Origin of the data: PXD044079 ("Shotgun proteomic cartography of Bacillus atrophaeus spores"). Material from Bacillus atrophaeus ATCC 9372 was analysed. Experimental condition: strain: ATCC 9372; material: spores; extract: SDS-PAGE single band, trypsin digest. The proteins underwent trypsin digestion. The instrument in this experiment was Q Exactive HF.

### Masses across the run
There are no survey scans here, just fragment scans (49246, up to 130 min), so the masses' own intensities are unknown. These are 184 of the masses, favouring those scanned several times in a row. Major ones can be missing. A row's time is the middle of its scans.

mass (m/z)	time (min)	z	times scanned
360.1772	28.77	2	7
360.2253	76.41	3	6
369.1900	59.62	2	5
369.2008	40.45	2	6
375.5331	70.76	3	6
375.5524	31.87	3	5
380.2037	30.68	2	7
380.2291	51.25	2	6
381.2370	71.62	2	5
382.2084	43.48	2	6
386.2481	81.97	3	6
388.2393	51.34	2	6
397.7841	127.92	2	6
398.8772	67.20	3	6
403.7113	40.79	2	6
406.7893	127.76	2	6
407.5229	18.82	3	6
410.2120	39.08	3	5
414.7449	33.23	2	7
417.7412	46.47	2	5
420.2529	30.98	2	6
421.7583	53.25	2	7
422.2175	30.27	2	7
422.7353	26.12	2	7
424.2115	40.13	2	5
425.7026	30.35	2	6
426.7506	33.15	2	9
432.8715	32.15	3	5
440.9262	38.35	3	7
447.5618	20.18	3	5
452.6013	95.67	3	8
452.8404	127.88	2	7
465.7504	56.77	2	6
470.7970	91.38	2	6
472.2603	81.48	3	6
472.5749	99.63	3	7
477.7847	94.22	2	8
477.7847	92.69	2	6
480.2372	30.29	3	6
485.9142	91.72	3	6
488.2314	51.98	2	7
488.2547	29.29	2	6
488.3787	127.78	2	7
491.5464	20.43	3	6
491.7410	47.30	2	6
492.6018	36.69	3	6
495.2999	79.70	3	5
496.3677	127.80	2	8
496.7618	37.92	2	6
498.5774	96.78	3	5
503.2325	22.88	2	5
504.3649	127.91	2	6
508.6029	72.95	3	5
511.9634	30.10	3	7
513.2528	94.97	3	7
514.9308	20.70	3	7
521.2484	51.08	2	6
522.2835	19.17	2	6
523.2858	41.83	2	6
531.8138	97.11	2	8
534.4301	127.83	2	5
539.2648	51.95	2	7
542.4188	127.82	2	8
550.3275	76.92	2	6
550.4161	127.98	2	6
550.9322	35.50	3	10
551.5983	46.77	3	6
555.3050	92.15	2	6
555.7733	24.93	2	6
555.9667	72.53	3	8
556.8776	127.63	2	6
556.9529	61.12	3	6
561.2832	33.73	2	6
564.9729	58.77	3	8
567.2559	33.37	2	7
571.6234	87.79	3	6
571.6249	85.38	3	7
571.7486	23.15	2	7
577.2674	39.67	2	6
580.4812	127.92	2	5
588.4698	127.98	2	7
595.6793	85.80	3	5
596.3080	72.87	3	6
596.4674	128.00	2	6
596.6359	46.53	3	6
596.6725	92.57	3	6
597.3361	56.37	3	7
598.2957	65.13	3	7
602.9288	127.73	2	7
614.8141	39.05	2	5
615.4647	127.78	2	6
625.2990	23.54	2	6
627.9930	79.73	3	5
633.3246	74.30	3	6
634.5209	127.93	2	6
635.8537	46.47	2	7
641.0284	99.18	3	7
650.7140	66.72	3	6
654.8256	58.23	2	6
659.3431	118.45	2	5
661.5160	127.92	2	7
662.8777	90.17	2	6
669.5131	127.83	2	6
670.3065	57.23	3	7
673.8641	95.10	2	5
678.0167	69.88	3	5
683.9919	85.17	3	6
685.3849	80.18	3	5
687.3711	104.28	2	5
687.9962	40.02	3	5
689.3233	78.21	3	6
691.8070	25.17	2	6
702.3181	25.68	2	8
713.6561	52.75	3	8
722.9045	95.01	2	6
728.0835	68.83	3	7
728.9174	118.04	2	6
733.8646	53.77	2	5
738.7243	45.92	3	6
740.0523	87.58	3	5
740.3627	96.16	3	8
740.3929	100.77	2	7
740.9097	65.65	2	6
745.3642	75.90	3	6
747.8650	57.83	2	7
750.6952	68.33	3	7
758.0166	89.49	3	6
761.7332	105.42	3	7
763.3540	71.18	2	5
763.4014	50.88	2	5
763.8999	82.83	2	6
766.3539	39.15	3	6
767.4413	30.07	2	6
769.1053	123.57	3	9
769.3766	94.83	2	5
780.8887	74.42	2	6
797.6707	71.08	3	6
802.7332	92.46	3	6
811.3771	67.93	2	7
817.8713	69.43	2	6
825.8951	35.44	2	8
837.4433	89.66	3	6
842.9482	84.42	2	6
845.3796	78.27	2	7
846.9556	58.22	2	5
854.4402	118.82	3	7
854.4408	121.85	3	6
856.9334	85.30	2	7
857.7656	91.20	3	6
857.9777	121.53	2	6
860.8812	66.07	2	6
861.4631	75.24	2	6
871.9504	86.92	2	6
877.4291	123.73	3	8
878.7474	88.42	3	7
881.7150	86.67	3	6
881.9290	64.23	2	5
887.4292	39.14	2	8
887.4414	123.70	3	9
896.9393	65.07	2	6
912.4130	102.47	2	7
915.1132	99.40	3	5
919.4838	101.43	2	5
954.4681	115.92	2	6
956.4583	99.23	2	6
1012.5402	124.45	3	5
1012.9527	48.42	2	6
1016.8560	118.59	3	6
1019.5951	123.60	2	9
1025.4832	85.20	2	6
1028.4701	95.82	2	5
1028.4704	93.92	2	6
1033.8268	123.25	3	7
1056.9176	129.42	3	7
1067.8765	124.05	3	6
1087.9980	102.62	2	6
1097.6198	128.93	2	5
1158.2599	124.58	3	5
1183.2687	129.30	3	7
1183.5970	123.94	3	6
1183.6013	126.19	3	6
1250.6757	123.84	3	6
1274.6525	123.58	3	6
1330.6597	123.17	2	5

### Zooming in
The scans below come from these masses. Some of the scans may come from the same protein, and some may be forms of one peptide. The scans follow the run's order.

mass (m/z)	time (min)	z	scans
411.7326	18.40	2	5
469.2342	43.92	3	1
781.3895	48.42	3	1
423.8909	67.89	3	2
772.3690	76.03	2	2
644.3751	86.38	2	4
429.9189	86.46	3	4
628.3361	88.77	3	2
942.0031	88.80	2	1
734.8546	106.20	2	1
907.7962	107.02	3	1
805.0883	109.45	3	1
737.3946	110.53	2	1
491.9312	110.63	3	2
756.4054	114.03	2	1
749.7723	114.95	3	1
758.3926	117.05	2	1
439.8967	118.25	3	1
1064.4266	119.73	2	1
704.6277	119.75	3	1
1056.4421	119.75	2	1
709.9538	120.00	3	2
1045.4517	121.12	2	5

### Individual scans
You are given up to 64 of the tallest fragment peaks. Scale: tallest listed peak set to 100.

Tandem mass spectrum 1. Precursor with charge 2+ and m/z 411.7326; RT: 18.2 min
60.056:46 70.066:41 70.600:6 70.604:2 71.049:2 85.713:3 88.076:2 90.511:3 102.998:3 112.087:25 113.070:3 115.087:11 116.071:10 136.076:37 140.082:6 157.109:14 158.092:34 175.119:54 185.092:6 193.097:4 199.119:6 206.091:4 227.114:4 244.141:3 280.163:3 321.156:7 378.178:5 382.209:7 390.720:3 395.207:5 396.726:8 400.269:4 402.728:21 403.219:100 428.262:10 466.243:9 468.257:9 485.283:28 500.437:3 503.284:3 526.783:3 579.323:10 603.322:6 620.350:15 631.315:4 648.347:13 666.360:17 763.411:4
Candidate: RSIAGYR (prob. 99%)
From: Transporter (BATR1942_10315, A0ABM5LYM9)
Ions assigned: 175.119: y1, 395.207: y3, 466.243: y4, 579.323: y5, 666.360: y6, 244.141: b2, 428.262: b4, 485.283: b5, 648.347: b6, 157.109: y1-H2O, 158.092: y1-NH3, 321.156: y2-NH3, 378.178: y3-NH3, 227.114: b2-NH3, 468.257: b5-NH3, 631.315: b6-NH3, 400.269: a4, 620.350: a6, 402.728: p-H2O(2+), 403.219: p-NH3(2+), 112.087: imm. R-NH3, 136.076: imm. Y

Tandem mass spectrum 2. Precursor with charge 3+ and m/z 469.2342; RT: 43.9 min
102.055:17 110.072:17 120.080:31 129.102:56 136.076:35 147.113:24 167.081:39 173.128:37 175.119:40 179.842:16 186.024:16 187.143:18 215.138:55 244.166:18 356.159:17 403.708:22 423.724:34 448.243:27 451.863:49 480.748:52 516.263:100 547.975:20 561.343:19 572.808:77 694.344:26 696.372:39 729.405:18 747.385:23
Candidate: not identified

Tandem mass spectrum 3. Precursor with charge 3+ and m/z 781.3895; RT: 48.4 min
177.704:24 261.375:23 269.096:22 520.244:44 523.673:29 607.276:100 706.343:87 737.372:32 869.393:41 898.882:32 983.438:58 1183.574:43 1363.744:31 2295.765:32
Candidate: KDNKVTEGSTVSINYVSGSSNR (prob. 90%)
From: Pur operon repressor (BATR1942_18845, A0ABM5M3S4)
Ions assigned: 520.244: y5, 607.276: y6, 706.343: y7, 869.393: y8, 983.438: y9, 1183.574: y11, 737.372: b14(2+)

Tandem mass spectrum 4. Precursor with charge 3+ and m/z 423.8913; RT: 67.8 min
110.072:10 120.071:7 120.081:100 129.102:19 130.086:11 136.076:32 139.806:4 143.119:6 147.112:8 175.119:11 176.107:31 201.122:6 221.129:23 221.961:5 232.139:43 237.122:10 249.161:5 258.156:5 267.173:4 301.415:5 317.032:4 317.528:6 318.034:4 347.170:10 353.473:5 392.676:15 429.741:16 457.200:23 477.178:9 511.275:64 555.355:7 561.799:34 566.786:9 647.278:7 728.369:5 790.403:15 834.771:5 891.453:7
Candidate: FTYIRLEN[Deamidated]GR (prob. 99%)
From: Transporter (BATR1942_10315, A0ABM5LYM9)
Ions assigned: 175.119: y1, 232.139: y2, 347.170: y3, 429.741: y7(2+), 511.275: y8(2+), 561.799: y9(2+), 728.369: y6-NH3, 221.129: a2, 120.081: imm. F, 136.076: imm. Y

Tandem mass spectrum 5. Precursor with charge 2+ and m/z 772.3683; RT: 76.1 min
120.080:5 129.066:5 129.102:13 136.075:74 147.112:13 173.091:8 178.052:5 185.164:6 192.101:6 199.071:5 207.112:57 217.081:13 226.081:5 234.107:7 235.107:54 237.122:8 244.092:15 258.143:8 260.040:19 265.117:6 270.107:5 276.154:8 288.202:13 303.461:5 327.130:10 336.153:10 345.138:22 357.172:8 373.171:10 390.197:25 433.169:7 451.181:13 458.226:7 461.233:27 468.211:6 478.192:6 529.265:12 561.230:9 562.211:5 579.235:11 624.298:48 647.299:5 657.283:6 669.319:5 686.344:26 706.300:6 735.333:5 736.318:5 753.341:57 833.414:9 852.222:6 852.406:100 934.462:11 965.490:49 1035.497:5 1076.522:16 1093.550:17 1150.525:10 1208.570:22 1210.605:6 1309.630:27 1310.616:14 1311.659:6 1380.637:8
Candidate: YATDQIVEYANEK (prob. 99%)
From: Adenine phosphoribosyltransferase (apt, A0ABM5LZE5)
Ions assigned: 147.112: y1, 276.154: y2, 390.197: y3, 461.233: y4, 624.298: y5, 753.341: y6, 852.406: y7, 965.490: y8, 1093.550: y9, 1208.570: y10, 1309.630: y11, 235.107: b2, 336.153: b3, 451.181: b4, 579.235: b5, 129.102: y1-H2O, 258.143: y2-H2O, 373.171: y3-NH3, 735.333: y6-H2O, 736.318: y6-NH3, 1076.522: y9-NH3, 433.169: b4-H2O, 561.230: b5-H2O, 562.211: b5-NH3, 207.112: a2, 173.091: int AT, 199.071: int TD-H2O, 217.081: int TD, 244.092: int DQ, 327.130: int TDQ-H2O, 345.138: int TDQ, 458.226: int TDQI, 478.192: int EYAN, 136.075: imm. Y

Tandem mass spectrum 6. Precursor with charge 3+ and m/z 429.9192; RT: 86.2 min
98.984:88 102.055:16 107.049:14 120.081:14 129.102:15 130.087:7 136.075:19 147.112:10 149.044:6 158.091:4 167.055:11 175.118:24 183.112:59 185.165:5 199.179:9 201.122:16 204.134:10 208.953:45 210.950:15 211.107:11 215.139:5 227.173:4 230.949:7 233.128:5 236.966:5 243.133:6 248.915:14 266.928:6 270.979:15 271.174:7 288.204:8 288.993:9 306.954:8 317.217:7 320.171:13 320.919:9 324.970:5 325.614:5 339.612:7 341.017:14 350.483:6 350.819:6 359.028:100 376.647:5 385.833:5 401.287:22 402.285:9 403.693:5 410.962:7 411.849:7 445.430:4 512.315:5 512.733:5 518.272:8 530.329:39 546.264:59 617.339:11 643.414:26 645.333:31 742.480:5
Candidate: RYPEVLEIIR (prob. 99%)
From: DJ-1/PfpI domain-containing protein (BATR1942_13410, A0ABM5M0R4)
Ions assigned: 175.118: y1, 288.204: y2, 401.287: y3, 530.329: y4, 643.414: y5, 742.480: y6, 320.171: b2, 546.264: b4, 645.333: b5, 158.091: y1-NH3, 271.174: y2-NH3, 512.315: y4-H2O, 518.272: a4, 617.339: a5, 102.055: imm. E, 136.075: imm. Y

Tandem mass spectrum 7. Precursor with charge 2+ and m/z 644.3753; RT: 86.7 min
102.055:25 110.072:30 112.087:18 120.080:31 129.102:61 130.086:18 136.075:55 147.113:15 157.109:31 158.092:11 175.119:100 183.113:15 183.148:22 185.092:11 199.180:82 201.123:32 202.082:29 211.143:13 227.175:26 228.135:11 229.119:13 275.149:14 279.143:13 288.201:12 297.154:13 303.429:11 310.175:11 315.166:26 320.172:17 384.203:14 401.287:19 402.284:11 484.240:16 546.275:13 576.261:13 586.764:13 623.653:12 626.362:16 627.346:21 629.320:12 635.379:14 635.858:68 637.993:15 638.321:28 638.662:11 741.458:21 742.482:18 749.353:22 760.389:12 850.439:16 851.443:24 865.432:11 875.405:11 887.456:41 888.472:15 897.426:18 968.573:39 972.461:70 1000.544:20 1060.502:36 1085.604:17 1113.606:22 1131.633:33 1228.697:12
The same neutral mass as scan 6, at another charge. Shared peaks include that scan's b2, b4, y1, y2, y3 and y6.
Candidate: RYPEVLEIIR (prob. 99%)
From: DJ-1/PfpI domain-containing protein (BATR1942_13410, A0ABM5M0R4)
Ions assigned: 175.119: y1, 288.201: y2, 401.287: y3, 742.482: y6, 968.573: y8, 1131.633: y9, 320.172: b2, 546.275: b4, 887.456: b7, 1000.544: b8, 157.109: y1-H2O, 158.092: y1-NH3, 635.379: p-H2O(2+), 635.858: p-NH3(2+), 102.055: imm. E, 112.087: imm. R-NH3, 136.075: imm. Y
Probable co-eluting peptide: NSLPDYLSSYK (2+), giving 147.113: y1, 202.082: b2, 310.175: y2, 315.166: b3, 484.240: y4, 760.389: y6, 972.461: y8

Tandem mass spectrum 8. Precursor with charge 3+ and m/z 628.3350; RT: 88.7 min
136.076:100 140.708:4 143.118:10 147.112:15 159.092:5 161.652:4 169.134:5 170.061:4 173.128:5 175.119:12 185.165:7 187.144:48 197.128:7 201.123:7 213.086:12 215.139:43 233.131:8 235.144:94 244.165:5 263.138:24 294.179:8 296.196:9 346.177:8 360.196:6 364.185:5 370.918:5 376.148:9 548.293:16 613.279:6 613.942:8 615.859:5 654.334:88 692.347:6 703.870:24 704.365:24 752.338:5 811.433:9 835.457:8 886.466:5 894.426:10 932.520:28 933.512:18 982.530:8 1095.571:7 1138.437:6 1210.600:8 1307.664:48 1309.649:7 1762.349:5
Candidate: YVTIVPDYPKEGVQFK (prob. 99%)
From: Adenine phosphoribosyltransferase (apt, A0ABM5LZE5)
Ions assigned: 147.112: y1, 294.179: y2, 835.457: y7, 932.520: y8, 1095.571: y9, 548.293: y9(2+), 1210.600: y10, 1307.664: y11, 654.334: y11(2+), 703.870: y12(2+), 263.138: b2, 364.185: b3, 346.177: b3-H2O, 235.144: a2, 169.134: int VP-CO, 173.128: int VT-CO, 187.144: int TI-CO, 197.128: int VP, 201.123: int VT, 213.086: int PD, 215.139: int TI, 376.148: int PDY, 136.076: imm. Y, 704.365: y12(2+) isotope

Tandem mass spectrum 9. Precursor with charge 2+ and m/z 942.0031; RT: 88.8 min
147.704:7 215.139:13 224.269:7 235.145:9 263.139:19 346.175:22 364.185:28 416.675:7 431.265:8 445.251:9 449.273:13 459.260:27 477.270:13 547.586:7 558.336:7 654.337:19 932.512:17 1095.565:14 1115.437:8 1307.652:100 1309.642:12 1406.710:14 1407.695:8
Same neutral mass as scan 8, in a different charge state and at about the same time. Shared peaks include that scan's b2, b3, y8, y9, y11 and y11(2+).
Candidate: YVTIVPDYPKEGVQFK (prob. 90%)
From: Adenine phosphoribosyltransferase (apt, A0ABM5LZE5)
Ions assigned: 932.512: y8, 1095.565: y9, 1307.652: y11, 654.337: y11(2+), 1406.710: y12, 263.139: b2, 364.185: b3, 477.270: b4, 346.175: b3-H2O, 459.260: b4-H2O, 558.336: b5-H2O, 235.145: a2, 449.273: a4, 215.139: int TI

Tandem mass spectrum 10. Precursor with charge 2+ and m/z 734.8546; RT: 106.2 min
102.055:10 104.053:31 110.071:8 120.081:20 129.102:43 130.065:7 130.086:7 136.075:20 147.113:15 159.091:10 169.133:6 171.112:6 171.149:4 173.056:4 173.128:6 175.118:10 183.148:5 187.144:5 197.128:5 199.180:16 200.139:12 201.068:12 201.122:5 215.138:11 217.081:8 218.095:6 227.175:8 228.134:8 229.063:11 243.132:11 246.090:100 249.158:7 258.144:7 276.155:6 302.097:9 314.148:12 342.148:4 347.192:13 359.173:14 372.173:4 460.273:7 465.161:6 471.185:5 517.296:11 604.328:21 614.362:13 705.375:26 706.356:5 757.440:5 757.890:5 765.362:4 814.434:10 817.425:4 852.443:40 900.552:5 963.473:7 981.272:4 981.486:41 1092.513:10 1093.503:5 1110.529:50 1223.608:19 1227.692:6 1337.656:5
Candidate: MNIEEFTSGLAEK (prob. 99%)
From: Ribosomal RNA small subunit methyltransferase G (gidB, A0ABM5M3D8)
Ions assigned: 147.113: y1, 276.155: y2, 347.192: y3, 460.273: y4, 517.296: y5, 604.328: y6, 705.375: y7, 852.443: y8, 981.486: y9, 1110.529: y10, 1223.608: y11, 1337.656: y12, 246.090: b2, 359.173: b3, 129.102: y1-H2O, 130.086: y1-NH3, 258.144: y2-H2O, 963.473: y9-H2O, 1092.513: y10-H2O, 1093.503: y10-NH3, 229.063: b2-NH3, 342.148: b3-NH3, 471.185: b4-NH3, 218.095: a2, 171.112: int GL, 200.139: int NI-CO, 215.138: int IE-CO, 228.134: int NI, 243.132: int IE, 372.173: int IEE, 102.055: imm. E, 104.053: imm. M, 120.081: imm. F

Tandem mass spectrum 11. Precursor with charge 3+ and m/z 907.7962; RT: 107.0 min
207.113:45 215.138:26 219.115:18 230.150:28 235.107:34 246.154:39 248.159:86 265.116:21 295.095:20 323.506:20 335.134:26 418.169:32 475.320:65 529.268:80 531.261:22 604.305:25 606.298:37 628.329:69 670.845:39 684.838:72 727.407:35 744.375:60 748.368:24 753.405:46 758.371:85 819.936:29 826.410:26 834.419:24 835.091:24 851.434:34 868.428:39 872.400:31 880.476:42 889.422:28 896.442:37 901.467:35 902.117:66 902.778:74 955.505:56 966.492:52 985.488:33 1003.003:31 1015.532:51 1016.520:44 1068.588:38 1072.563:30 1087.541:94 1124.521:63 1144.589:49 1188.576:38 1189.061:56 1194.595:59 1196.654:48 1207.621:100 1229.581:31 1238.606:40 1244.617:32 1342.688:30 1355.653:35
Candidate: YATDQIVEYANEKQIDLVVGPEAR (prob. 90%)
From: Adenine phosphoribosyltransferase (apt, A0ABM5LZE5)
Ions assigned: 246.154: y2, 529.268: y5, 628.329: y6, 727.407: y7, 955.505: y9, 1068.588: y10, 1196.654: y11, 819.936: y15(2+), 901.467: y16(2+), 1015.532: y18(2+), 235.107: b2, 1238.606: b22(2+), 1229.581: b22-H2O(2+), 207.113: a2, 902.117: p-NH3(3+)

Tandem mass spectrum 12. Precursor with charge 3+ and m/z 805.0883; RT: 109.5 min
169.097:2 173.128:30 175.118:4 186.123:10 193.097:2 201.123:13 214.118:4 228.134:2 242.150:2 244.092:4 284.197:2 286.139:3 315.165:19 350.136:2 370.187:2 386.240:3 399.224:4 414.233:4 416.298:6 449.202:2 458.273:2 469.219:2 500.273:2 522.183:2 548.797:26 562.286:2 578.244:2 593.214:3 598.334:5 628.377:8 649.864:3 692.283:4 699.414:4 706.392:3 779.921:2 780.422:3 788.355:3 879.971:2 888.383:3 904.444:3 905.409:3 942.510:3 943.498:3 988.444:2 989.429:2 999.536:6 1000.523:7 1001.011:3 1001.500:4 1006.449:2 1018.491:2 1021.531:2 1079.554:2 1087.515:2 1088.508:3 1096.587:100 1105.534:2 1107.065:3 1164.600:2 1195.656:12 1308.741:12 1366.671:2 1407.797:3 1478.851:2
Candidate: SINVNEYDAVLVPGGWAPDKLR (prob. 99%)
From: DJ-1/PfpI domain-containing protein (BATR1942_13410, A0ABM5M0R4)
Ions assigned: 175.118: y1, 416.298: y3, 628.377: y5, 699.414: y6, 942.510: y8, 999.536: y9, 500.273: y9(2+), 1096.587: y10, 548.797: y10(2+), 1195.656: y11, 598.334: y11(2+), 1308.741: y12, 1407.797: y13, 1478.851: y14, 943.498: y17(2+), 1000.523: y18(2+), 1107.065: y20(2+), 201.123: b2, 315.165: b3, 414.233: b4, 1006.449: b9, 1079.554: y10-NH3, 988.444: b9-H2O, 989.429: b9-NH3, 1087.515: b10-H2O, 173.128: a2, 386.240: a4, 169.097: int AP, 186.123: int NV-CO, 214.118: int NV, 228.134: int IN, 244.092: int NE, 284.197: int AVL, 286.139: int DAV, 350.136: int YDA, 399.224: int DAVL, 449.202: int YDAV, 469.219: int PGGWA, 522.183: int NEYD

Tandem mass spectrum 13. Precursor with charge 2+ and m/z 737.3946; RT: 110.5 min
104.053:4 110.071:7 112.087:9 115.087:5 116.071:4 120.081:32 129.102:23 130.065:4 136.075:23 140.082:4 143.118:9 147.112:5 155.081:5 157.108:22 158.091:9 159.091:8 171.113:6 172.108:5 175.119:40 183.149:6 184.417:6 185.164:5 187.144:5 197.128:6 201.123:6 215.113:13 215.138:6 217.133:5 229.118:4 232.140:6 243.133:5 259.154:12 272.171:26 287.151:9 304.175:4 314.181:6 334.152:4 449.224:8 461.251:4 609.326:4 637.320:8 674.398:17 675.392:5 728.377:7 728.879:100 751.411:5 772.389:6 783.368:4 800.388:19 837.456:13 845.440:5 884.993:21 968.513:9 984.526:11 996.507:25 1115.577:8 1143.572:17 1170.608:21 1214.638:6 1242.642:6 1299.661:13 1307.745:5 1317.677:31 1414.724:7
Candidate: RFWFYPVFVGR (prob. 99%)
From: Transporter (BATR1942_10315, A0ABM5LYM9)
Ions assigned: 175.119: y1, 232.140: y2, 674.398: y6, 837.456: y7, 984.526: y8, 1170.608: y9, 1317.677: y10, 304.175: b2, 637.320: b4, 800.388: b5, 449.224: b6(2+), 996.507: b7, 1143.572: b8, 1242.642: b9, 1299.661: b10, 157.108: y1-H2O, 158.091: y1-NH3, 215.113: y2-NH3, 314.181: y3-NH3, 461.251: y4-NH3, 287.151: b2-NH3, 783.368: b5-NH3, 609.326: a4, 772.389: a5, 968.513: a7, 1115.577: a8, 728.377: p-H2O(2+), 728.879: p-NH3(2+), 197.128: int PV, 334.152: int FW, 112.087: imm. R-NH3, 120.081: imm. F, 136.075: imm. Y, 159.091: imm. W

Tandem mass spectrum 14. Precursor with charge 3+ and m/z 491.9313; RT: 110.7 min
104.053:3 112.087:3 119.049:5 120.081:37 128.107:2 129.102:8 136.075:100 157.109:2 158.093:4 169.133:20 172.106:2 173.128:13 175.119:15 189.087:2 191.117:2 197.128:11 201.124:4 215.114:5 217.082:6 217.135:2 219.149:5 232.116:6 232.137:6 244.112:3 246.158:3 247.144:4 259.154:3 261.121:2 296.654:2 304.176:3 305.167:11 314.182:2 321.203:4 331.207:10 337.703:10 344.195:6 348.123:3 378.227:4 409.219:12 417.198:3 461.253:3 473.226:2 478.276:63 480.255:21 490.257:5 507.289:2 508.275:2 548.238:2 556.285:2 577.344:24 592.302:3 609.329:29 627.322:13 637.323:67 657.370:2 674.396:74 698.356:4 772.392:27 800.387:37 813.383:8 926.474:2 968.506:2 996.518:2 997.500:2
Same neutral mass as scan 13, in a different charge state and at about the same time. Recurring here: that scan's b2, b4, b5, y1, y2 and y6.
Candidate: RFWFYPVFVGR (prob. 99%)
From: Transporter (BATR1942_10315, A0ABM5LYM9)
Ions assigned: 175.119: y1, 232.137: y2, 331.207: y3, 478.276: y4, 577.344: y5, 674.396: y6, 337.703: y6(2+), 304.176: b2, 490.257: b3, 637.323: b4, 800.387: b5, 157.109: y1-H2O, 158.093: y1-NH3, 215.114: y2-NH3, 314.182: y3-NH3, 461.253: y4-NH3, 657.370: y6-NH3, 473.226: b3-NH3, 609.329: a4, 772.392: a5, 169.133: int PV-CO, 197.128: int PV, 219.149: int VF-CO, 247.144: int VF, 261.121: int YP, 344.195: int PVF, 112.087: imm. R-NH3, 120.081: imm. F, 136.075: imm. Y
Probable co-eluting peptide: TVSEMIDAFAYAR (3+), giving 201.124: b2, 246.158: y2, 409.219: y3, 417.198: b4, 480.255: y4, 548.238: b5, 627.322: y5, 698.356: y6, 813.383: y7, 926.474: y8

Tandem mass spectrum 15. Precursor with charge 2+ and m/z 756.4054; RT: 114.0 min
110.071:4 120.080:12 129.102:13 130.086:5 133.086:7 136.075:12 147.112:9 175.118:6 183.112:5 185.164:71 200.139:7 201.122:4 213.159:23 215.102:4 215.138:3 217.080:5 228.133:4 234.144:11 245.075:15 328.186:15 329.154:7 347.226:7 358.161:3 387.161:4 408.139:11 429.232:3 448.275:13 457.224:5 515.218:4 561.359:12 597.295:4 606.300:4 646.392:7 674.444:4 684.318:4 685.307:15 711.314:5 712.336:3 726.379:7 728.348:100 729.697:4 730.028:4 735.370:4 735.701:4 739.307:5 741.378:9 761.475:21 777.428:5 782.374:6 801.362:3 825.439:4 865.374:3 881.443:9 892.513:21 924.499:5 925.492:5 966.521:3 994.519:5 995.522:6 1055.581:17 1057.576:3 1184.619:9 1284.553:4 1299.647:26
Candidate: LVDEYMSLLTLSK (prob. 99%)
From: Pur operon repressor (BATR1942_18845, A0ABM5M3S4)
Ions assigned: 147.112: y1, 234.144: y2, 347.226: y3, 448.275: y4, 561.359: y5, 674.444: y6, 761.475: y7, 892.513: y8, 1055.581: y9, 1184.619: y10, 1299.647: y11, 213.159: b2, 328.186: b3, 457.224: b4, 129.102: y1-H2O, 130.086: y1-NH3, 185.164: a2, 429.232: a4, 183.112: int SL-H2O, 201.122: int SL, 215.102: int VD, 215.138: int LT, 217.080: int DE-CO, 245.075: int DE, 408.139: int DEY, 136.075: imm. Y

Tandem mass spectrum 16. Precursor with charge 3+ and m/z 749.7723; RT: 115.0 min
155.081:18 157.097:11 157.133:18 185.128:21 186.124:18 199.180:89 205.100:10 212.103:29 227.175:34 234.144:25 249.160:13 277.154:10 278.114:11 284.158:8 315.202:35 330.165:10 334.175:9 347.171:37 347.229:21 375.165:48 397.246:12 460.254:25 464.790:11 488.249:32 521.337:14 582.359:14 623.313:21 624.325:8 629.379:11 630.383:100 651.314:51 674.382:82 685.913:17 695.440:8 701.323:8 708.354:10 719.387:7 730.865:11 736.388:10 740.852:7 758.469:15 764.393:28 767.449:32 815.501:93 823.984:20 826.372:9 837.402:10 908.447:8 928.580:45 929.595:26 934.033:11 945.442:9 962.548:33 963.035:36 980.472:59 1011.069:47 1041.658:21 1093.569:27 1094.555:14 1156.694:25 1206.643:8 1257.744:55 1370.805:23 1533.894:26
Candidate: ILPGGYLYLTDILGKPSVLSK (prob. 99%)
From: Pur operon repressor (BATR1942_18845, A0ABM5M3S4)
Ions assigned: 234.144: y2, 347.229: y3, 630.383: y6, 758.469: y7, 815.501: y8, 928.580: y9, 464.790: y9(2+), 1041.658: y10, 521.337: y10(2+), 1156.694: y11, 1257.744: y12, 629.379: y12(2+), 1370.805: y13, 685.913: y13(2+), 1533.894: y14, 767.449: y14(2+), 823.984: y15(2+), 934.033: y17(2+), 962.548: y18(2+), 1011.069: y19(2+), 674.382: y19(3+), 227.175: b2, 1206.643: b11, 199.180: a2, 155.081: int PG, 186.124: int GK, 212.103: int PGG, 249.160: int YL-CO, 277.154: int YL, 278.114: int GGY, 284.158: int PSV, 330.165: int LTD, 334.175: int GYL, 375.165: int PGGY, 397.246: int PSVL, 488.249: int PGGYL, 651.314: int PGGYLY

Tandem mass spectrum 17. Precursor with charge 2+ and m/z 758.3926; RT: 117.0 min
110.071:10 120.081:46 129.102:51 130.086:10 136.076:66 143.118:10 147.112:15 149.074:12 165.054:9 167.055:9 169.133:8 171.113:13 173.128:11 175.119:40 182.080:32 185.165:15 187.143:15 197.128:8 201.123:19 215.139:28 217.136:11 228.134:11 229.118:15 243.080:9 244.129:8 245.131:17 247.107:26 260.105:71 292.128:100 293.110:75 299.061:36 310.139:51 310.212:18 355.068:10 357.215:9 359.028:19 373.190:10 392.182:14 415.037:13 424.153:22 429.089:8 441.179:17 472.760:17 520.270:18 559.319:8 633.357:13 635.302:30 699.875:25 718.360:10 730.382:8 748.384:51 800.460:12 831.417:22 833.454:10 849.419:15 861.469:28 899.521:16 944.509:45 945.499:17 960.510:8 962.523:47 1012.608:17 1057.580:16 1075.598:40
Candidate: LDKYDILTLMQY (prob. 99%)
From: Adenine phosphoribosyltransferase (apt, A0ABM5LZE5)
Ions assigned: 182.080: y1, 310.139: y2, 441.179: y3, 229.118: b2, 357.215: b3, 520.270: b4, 635.302: b5, 748.384: b6, 861.469: b7, 962.523: b8, 1075.598: b9, 292.128: y2-H2O, 293.110: y2-NH3, 424.153: y3-NH3, 730.382: b6-H2O, 944.509: b8-H2O, 945.499: b8-NH3, 472.760: b8-H2O(2+), 1057.580: b9-H2O, 201.123: a2, 187.143: int LT-CO, 197.128: int LT-H2O, 215.139: int LT, 217.136: int LM-CO, 244.129: int DK, 245.131: int LM, 260.105: int MQ, 373.190: int LMQ, 392.182: int YDI, 136.076: imm. Y

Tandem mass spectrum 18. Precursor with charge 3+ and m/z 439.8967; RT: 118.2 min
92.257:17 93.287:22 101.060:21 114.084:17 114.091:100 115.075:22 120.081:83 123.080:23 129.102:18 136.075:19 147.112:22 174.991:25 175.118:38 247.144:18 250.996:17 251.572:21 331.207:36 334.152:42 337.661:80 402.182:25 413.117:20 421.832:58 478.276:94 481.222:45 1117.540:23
Compared with scan 14, this peptide measures about 156.10 Da lighter. Shared peaks include that scan's y1, y3 and y4. Shifted by that mass: scan 14's b3 to 334.152 (b2 here), b4 to 481.222 (b3 here).
Candidate: FWFYPVFVGR (prob. 99%)
From: Transporter (BATR1942_10315, A0ABM5LYM9)
Ions assigned: 175.118: y1, 331.207: y3, 478.276: y4, 334.152: b2, 481.222: b3, 120.081: imm. F, 136.075: imm. Y

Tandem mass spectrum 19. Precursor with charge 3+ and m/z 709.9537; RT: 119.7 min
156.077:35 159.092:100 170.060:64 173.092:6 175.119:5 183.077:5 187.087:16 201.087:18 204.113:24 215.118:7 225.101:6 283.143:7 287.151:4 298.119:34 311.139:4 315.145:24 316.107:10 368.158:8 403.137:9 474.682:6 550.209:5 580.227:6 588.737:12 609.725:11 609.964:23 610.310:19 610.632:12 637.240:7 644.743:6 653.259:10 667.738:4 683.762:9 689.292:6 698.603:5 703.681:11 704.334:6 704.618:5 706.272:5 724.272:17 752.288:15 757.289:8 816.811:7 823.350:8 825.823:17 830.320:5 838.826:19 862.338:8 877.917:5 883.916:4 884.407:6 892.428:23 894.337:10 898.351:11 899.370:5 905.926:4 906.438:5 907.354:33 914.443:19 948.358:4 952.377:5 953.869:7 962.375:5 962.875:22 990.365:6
Candidate: WQYFGIDLDEVSSFSC[Carbamidomethyl]H and a calcium ion in place of two protons (+37.947 Da), position not fixed by the fragments (prob. 90%)
From: Transporter (BATR1942_10315, A0ABM5LYM9)
Ions assigned: 156.077: y1, 316.107: y2, 403.137: y3, 550.209: y4, 637.240: y5, 724.272: y6, 952.377: y8, 609.725: y10(2+), 752.288: y13(2+), 825.823: y14(2+), 907.354: y15(2+), 315.145: b2, 816.811: y14-H2O(2+), 898.351: y15-H2O(2+), 962.375: y16-H2O(2+), 962.875: y16-NH3(2+), 298.119: b2-NH3, 287.151: a2, 283.143: int YF-CO, 311.139: int YF, 368.158: int YFG, 159.092: imm. W

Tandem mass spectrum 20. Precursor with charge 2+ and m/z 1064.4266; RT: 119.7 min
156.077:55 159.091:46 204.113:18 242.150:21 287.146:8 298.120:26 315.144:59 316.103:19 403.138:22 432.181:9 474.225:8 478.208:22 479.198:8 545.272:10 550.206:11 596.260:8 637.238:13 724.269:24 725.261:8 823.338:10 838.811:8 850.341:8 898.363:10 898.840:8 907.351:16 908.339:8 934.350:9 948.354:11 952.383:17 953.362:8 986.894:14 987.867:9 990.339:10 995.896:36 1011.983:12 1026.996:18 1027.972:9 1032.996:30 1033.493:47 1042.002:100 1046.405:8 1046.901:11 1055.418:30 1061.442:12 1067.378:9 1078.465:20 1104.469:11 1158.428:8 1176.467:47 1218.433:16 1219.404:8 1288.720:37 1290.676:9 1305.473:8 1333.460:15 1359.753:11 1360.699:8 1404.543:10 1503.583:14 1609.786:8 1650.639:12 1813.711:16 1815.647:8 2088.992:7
The same neutral mass as scan 19, at another charge and at about the same time. Recurring here: that scan's y1, y2, y3, y4, y5, y6, y8 and y15(2+).
Candidate: WQYFGIDLDEVSSFSC[Carbamidomethyl]H plus a calcium ion in place of two protons (+37.947 Da), site not determined (prob. 90%)
From: Transporter (BATR1942_10315, A0ABM5LYM9)
Ions assigned: 156.077: y1, 316.103: y2, 403.138: y3, 550.206: y4, 637.238: y5, 724.269: y6, 823.338: y7, 952.383: y8, 1218.433: y10, 1333.460: y11, 1503.583: y13, 1650.639: y14, 1813.711: y15, 907.351: y15(2+), 315.144: b2, 478.208: b3, 1176.467: b9, 298.120: b2-NH3, 287.146: a2, 1055.418: p-H2O(2+), 159.091: imm. W

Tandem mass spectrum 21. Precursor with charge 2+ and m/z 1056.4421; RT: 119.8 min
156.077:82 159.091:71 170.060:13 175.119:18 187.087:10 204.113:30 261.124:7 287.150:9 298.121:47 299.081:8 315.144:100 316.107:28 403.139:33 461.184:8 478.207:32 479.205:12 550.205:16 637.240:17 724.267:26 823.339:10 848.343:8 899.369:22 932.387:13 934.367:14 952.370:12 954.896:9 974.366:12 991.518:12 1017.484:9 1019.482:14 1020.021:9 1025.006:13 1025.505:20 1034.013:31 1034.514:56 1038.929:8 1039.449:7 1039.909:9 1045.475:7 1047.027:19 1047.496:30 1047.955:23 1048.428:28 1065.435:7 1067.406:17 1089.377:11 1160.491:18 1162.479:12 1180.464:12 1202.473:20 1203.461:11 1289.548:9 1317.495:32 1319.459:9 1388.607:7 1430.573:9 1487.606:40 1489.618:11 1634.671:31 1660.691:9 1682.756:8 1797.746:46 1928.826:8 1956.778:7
Relative to scan 20, the neutral mass is about 15.97 Da lighter. The peaks in common include scan 20's y1, y2, y3, y4, y5, y6, y7 and y8. Shifted by that mass: scan 20's b9 to 1160.491, y11 to 1317.495, y13 to 1487.606, y14 to 1634.671, y15 to 1797.746.
Candidate: WQYFGIDLDEVSSFSC[Carbamidomethyl]H plus a sodium ion in place of a proton (+21.982 Da), site not determined (prob. 90%)
From: Transporter (BATR1942_10315, A0ABM5LYM9)
Ions assigned: 156.077: y1, 316.107: y2, 403.139: y3, 550.205: y4, 637.240: y5, 724.267: y6, 823.339: y7, 952.370: y8, 1067.406: y9, 1317.495: y11, 1430.573: y12, 1487.606: y13, 1634.671: y14, 1797.746: y15, 899.369: y15(2+), 315.144: b2, 478.207: b3, 932.387: b7, 1045.475: b8, 1160.491: b9, 1289.548: b10, 1388.607: b11, 1956.778: b16, 934.367: y8-H2O, 1162.479: y10-H2O, 954.896: y16-NH3(2+), 298.121: b2-NH3, 461.184: b3-NH3, 287.150: a2, 1017.484: a8, 159.091: imm. W

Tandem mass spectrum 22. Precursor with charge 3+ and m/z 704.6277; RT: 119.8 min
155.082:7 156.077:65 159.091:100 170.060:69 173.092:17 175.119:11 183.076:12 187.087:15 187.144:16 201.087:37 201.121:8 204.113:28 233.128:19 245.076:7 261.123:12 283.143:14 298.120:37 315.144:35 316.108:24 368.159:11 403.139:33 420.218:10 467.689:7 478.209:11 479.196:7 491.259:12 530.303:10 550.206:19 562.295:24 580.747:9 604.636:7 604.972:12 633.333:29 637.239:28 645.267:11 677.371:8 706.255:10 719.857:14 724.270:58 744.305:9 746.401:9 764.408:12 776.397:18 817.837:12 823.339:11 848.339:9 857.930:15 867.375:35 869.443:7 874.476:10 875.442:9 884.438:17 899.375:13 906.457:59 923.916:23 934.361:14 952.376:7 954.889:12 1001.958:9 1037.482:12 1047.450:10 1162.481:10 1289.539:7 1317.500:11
The same neutral mass as scan 21, in a different charge state and at about the same time. Recurring here: that scan's y3, y4, y5, y6, y7, y8, y11 and y15(2+).
Candidate: WQYFGIDLDEVSSFSC[Carbamidomethyl]H, carrying a sodium ion in place of a proton (+21.982 Da) at an undetermined site (prob. 90%)
From: Transporter (BATR1942_10315, A0ABM5LYM9)
Ions assigned: 156.077: y1, 316.108: y2, 403.139: y3, 550.206: y4, 637.239: y5, 724.270: y6, 823.339: y7, 952.376: y8, 1317.500: y11, 744.305: y13(2+), 817.837: y14(2+), 899.375: y15(2+), 315.144: b2, 478.209: b3, 1289.539: b10, 706.255: y6-H2O, 467.689: y8-H2O(2+), 1162.481: y10-H2O, 954.889: y16-NH3(2+), 298.120: b2-NH3, 245.076: int DE, 368.159: int YFG, 159.091: imm. W

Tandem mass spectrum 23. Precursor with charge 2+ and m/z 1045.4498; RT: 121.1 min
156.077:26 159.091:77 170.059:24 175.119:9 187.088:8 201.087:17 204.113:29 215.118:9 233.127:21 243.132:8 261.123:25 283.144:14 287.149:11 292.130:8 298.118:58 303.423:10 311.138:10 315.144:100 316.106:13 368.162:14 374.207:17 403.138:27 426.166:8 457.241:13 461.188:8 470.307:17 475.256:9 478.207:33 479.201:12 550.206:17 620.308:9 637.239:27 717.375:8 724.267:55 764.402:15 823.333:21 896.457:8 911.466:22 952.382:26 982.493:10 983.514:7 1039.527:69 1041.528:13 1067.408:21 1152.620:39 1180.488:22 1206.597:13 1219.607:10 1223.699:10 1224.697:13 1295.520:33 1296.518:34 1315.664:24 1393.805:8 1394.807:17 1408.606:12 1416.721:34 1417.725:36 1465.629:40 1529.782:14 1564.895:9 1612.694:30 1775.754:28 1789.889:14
Against scan 22, the neutral mass is about 21.98 Da lighter. The peaks in common include that scan's y1, y2, y3, y4, y5, y6, y7 and y8. Shifted by that mass: that scan's y11 to 1295.520.
Candidate: WQYFGIDLDEVSSFSC[Carbamidomethyl]H (prob. 99%)
From: Transporter (BATR1942_10315, A0ABM5LYM9)
Ions assigned: 156.077: y1, 316.106: y2, 403.138: y3, 550.206: y4, 637.239: y5, 724.267: y6, 823.333: y7, 952.382: y8, 1067.408: y9, 1180.488: y10, 1295.520: y11, 1408.606: y12, 1465.629: y13, 1612.694: y14, 1775.754: y15, 315.144: b2, 478.207: b3, 298.118: b2-NH3, 287.149: a2, 283.144: int YF-CO, 292.130: int QY, 311.138: int YF, 368.162: int YFG, 159.091: imm. W, 1296.518: y11 isotope

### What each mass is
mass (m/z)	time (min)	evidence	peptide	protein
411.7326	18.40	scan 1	RSIAGYR	Transporter (A0ABM5LYM9)
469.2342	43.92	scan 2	unassigned	-
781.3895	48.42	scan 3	KDNKVTEGSTVSINYVSGSSNR	Pur operon repressor (A0ABM5M3S4)
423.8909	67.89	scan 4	FTYIRLEN[Deamidated]GR	Transporter (A0ABM5LYM9)
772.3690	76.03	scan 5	YATDQIVEYANEK	apt
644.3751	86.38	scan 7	RYPEVLEIIR	DJ-1/PfpI domain-containing protein (A0ABM5M0R4)
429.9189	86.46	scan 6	RYPEVLEIIR	DJ-1/PfpI domain-containing protein (A0ABM5M0R4)
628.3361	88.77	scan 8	YVTIVPDYPKEGVQFK	apt
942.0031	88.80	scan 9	YVTIVPDYPKEGVQFK	apt
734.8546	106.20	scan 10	MNIEEFTSGLAEK	gidB
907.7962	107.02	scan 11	YATDQIVEYANEKQIDLVVGPEAR	apt
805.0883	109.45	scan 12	SINVNEYDAVLVPGGWAPDKLR	DJ-1/PfpI domain-containing protein (A0ABM5M0R4)
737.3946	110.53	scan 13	RFWFYPVFVGR	Transporter (A0ABM5LYM9)
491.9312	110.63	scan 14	RFWFYPVFVGR	Transporter (A0ABM5LYM9)
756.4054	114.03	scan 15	LVDEYMSLLTLSK	Pur operon repressor (A0ABM5M3S4)
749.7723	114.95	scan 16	ILPGGYLYLTDILGKPSVLSK	Pur operon repressor (A0ABM5M3S4)
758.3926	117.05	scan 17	LDKYDILTLMQY	apt
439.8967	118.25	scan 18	FWFYPVFVGR	Transporter (A0ABM5LYM9)
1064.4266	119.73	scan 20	WQYFGIDLDEVSSFSC[Carbamidomethyl]H, carrying a calcium ion in place of two protons (+37.947 Da) at an undetermined site	Transporter (A0ABM5LYM9)
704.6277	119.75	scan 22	WQYFGIDLDEVSSFSC[Carbamidomethyl]H with a sodium ion in place of a proton (+21.982 Da); the site is not settled	Transporter (A0ABM5LYM9)
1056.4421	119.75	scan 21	WQYFGIDLDEVSSFSC[Carbamidomethyl]H plus a sodium ion in place of a proton (+21.982 Da), site not determined	Transporter (A0ABM5LYM9)
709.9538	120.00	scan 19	WQYFGIDLDEVSSFSC[Carbamidomethyl]H with a calcium ion in place of two protons (+37.947 Da) (unlocalised)	Transporter (A0ABM5LYM9)
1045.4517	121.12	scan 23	WQYFGIDLDEVSSFSC[Carbamidomethyl]H	Transporter (A0ABM5LYM9)

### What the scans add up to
- Scans 1, 4, 13, 14, 18, 19, 20, 21, 22 and 23: 5 peptides of Transporter (BATR1942_10315, A0ABM5LYM9). These scans cover residues 74-101 and 109-125 of its 125 residues.
- Scans 3, 15 and 16: 3 peptides of Pur operon repressor (BATR1942_18845, A0ABM5M3S4). These scans cover residues 97-117, 161-182 and 242-254 of its 285 residues.
- Scans 5, 8, 9, 11 and 17: 4 peptides of Adenine phosphoribosyltransferase (apt, A0ABM5LZE5). These scans cover residues 6-21, 35-58 and 159-170 of its 170 residues.
- Scans 6, 7 and 12: 2 peptides of DJ-1/PfpI domain-containing protein (BATR1942_13410, A0ABM5M0R4). These scans cover residues 62-93 of its 174 residues.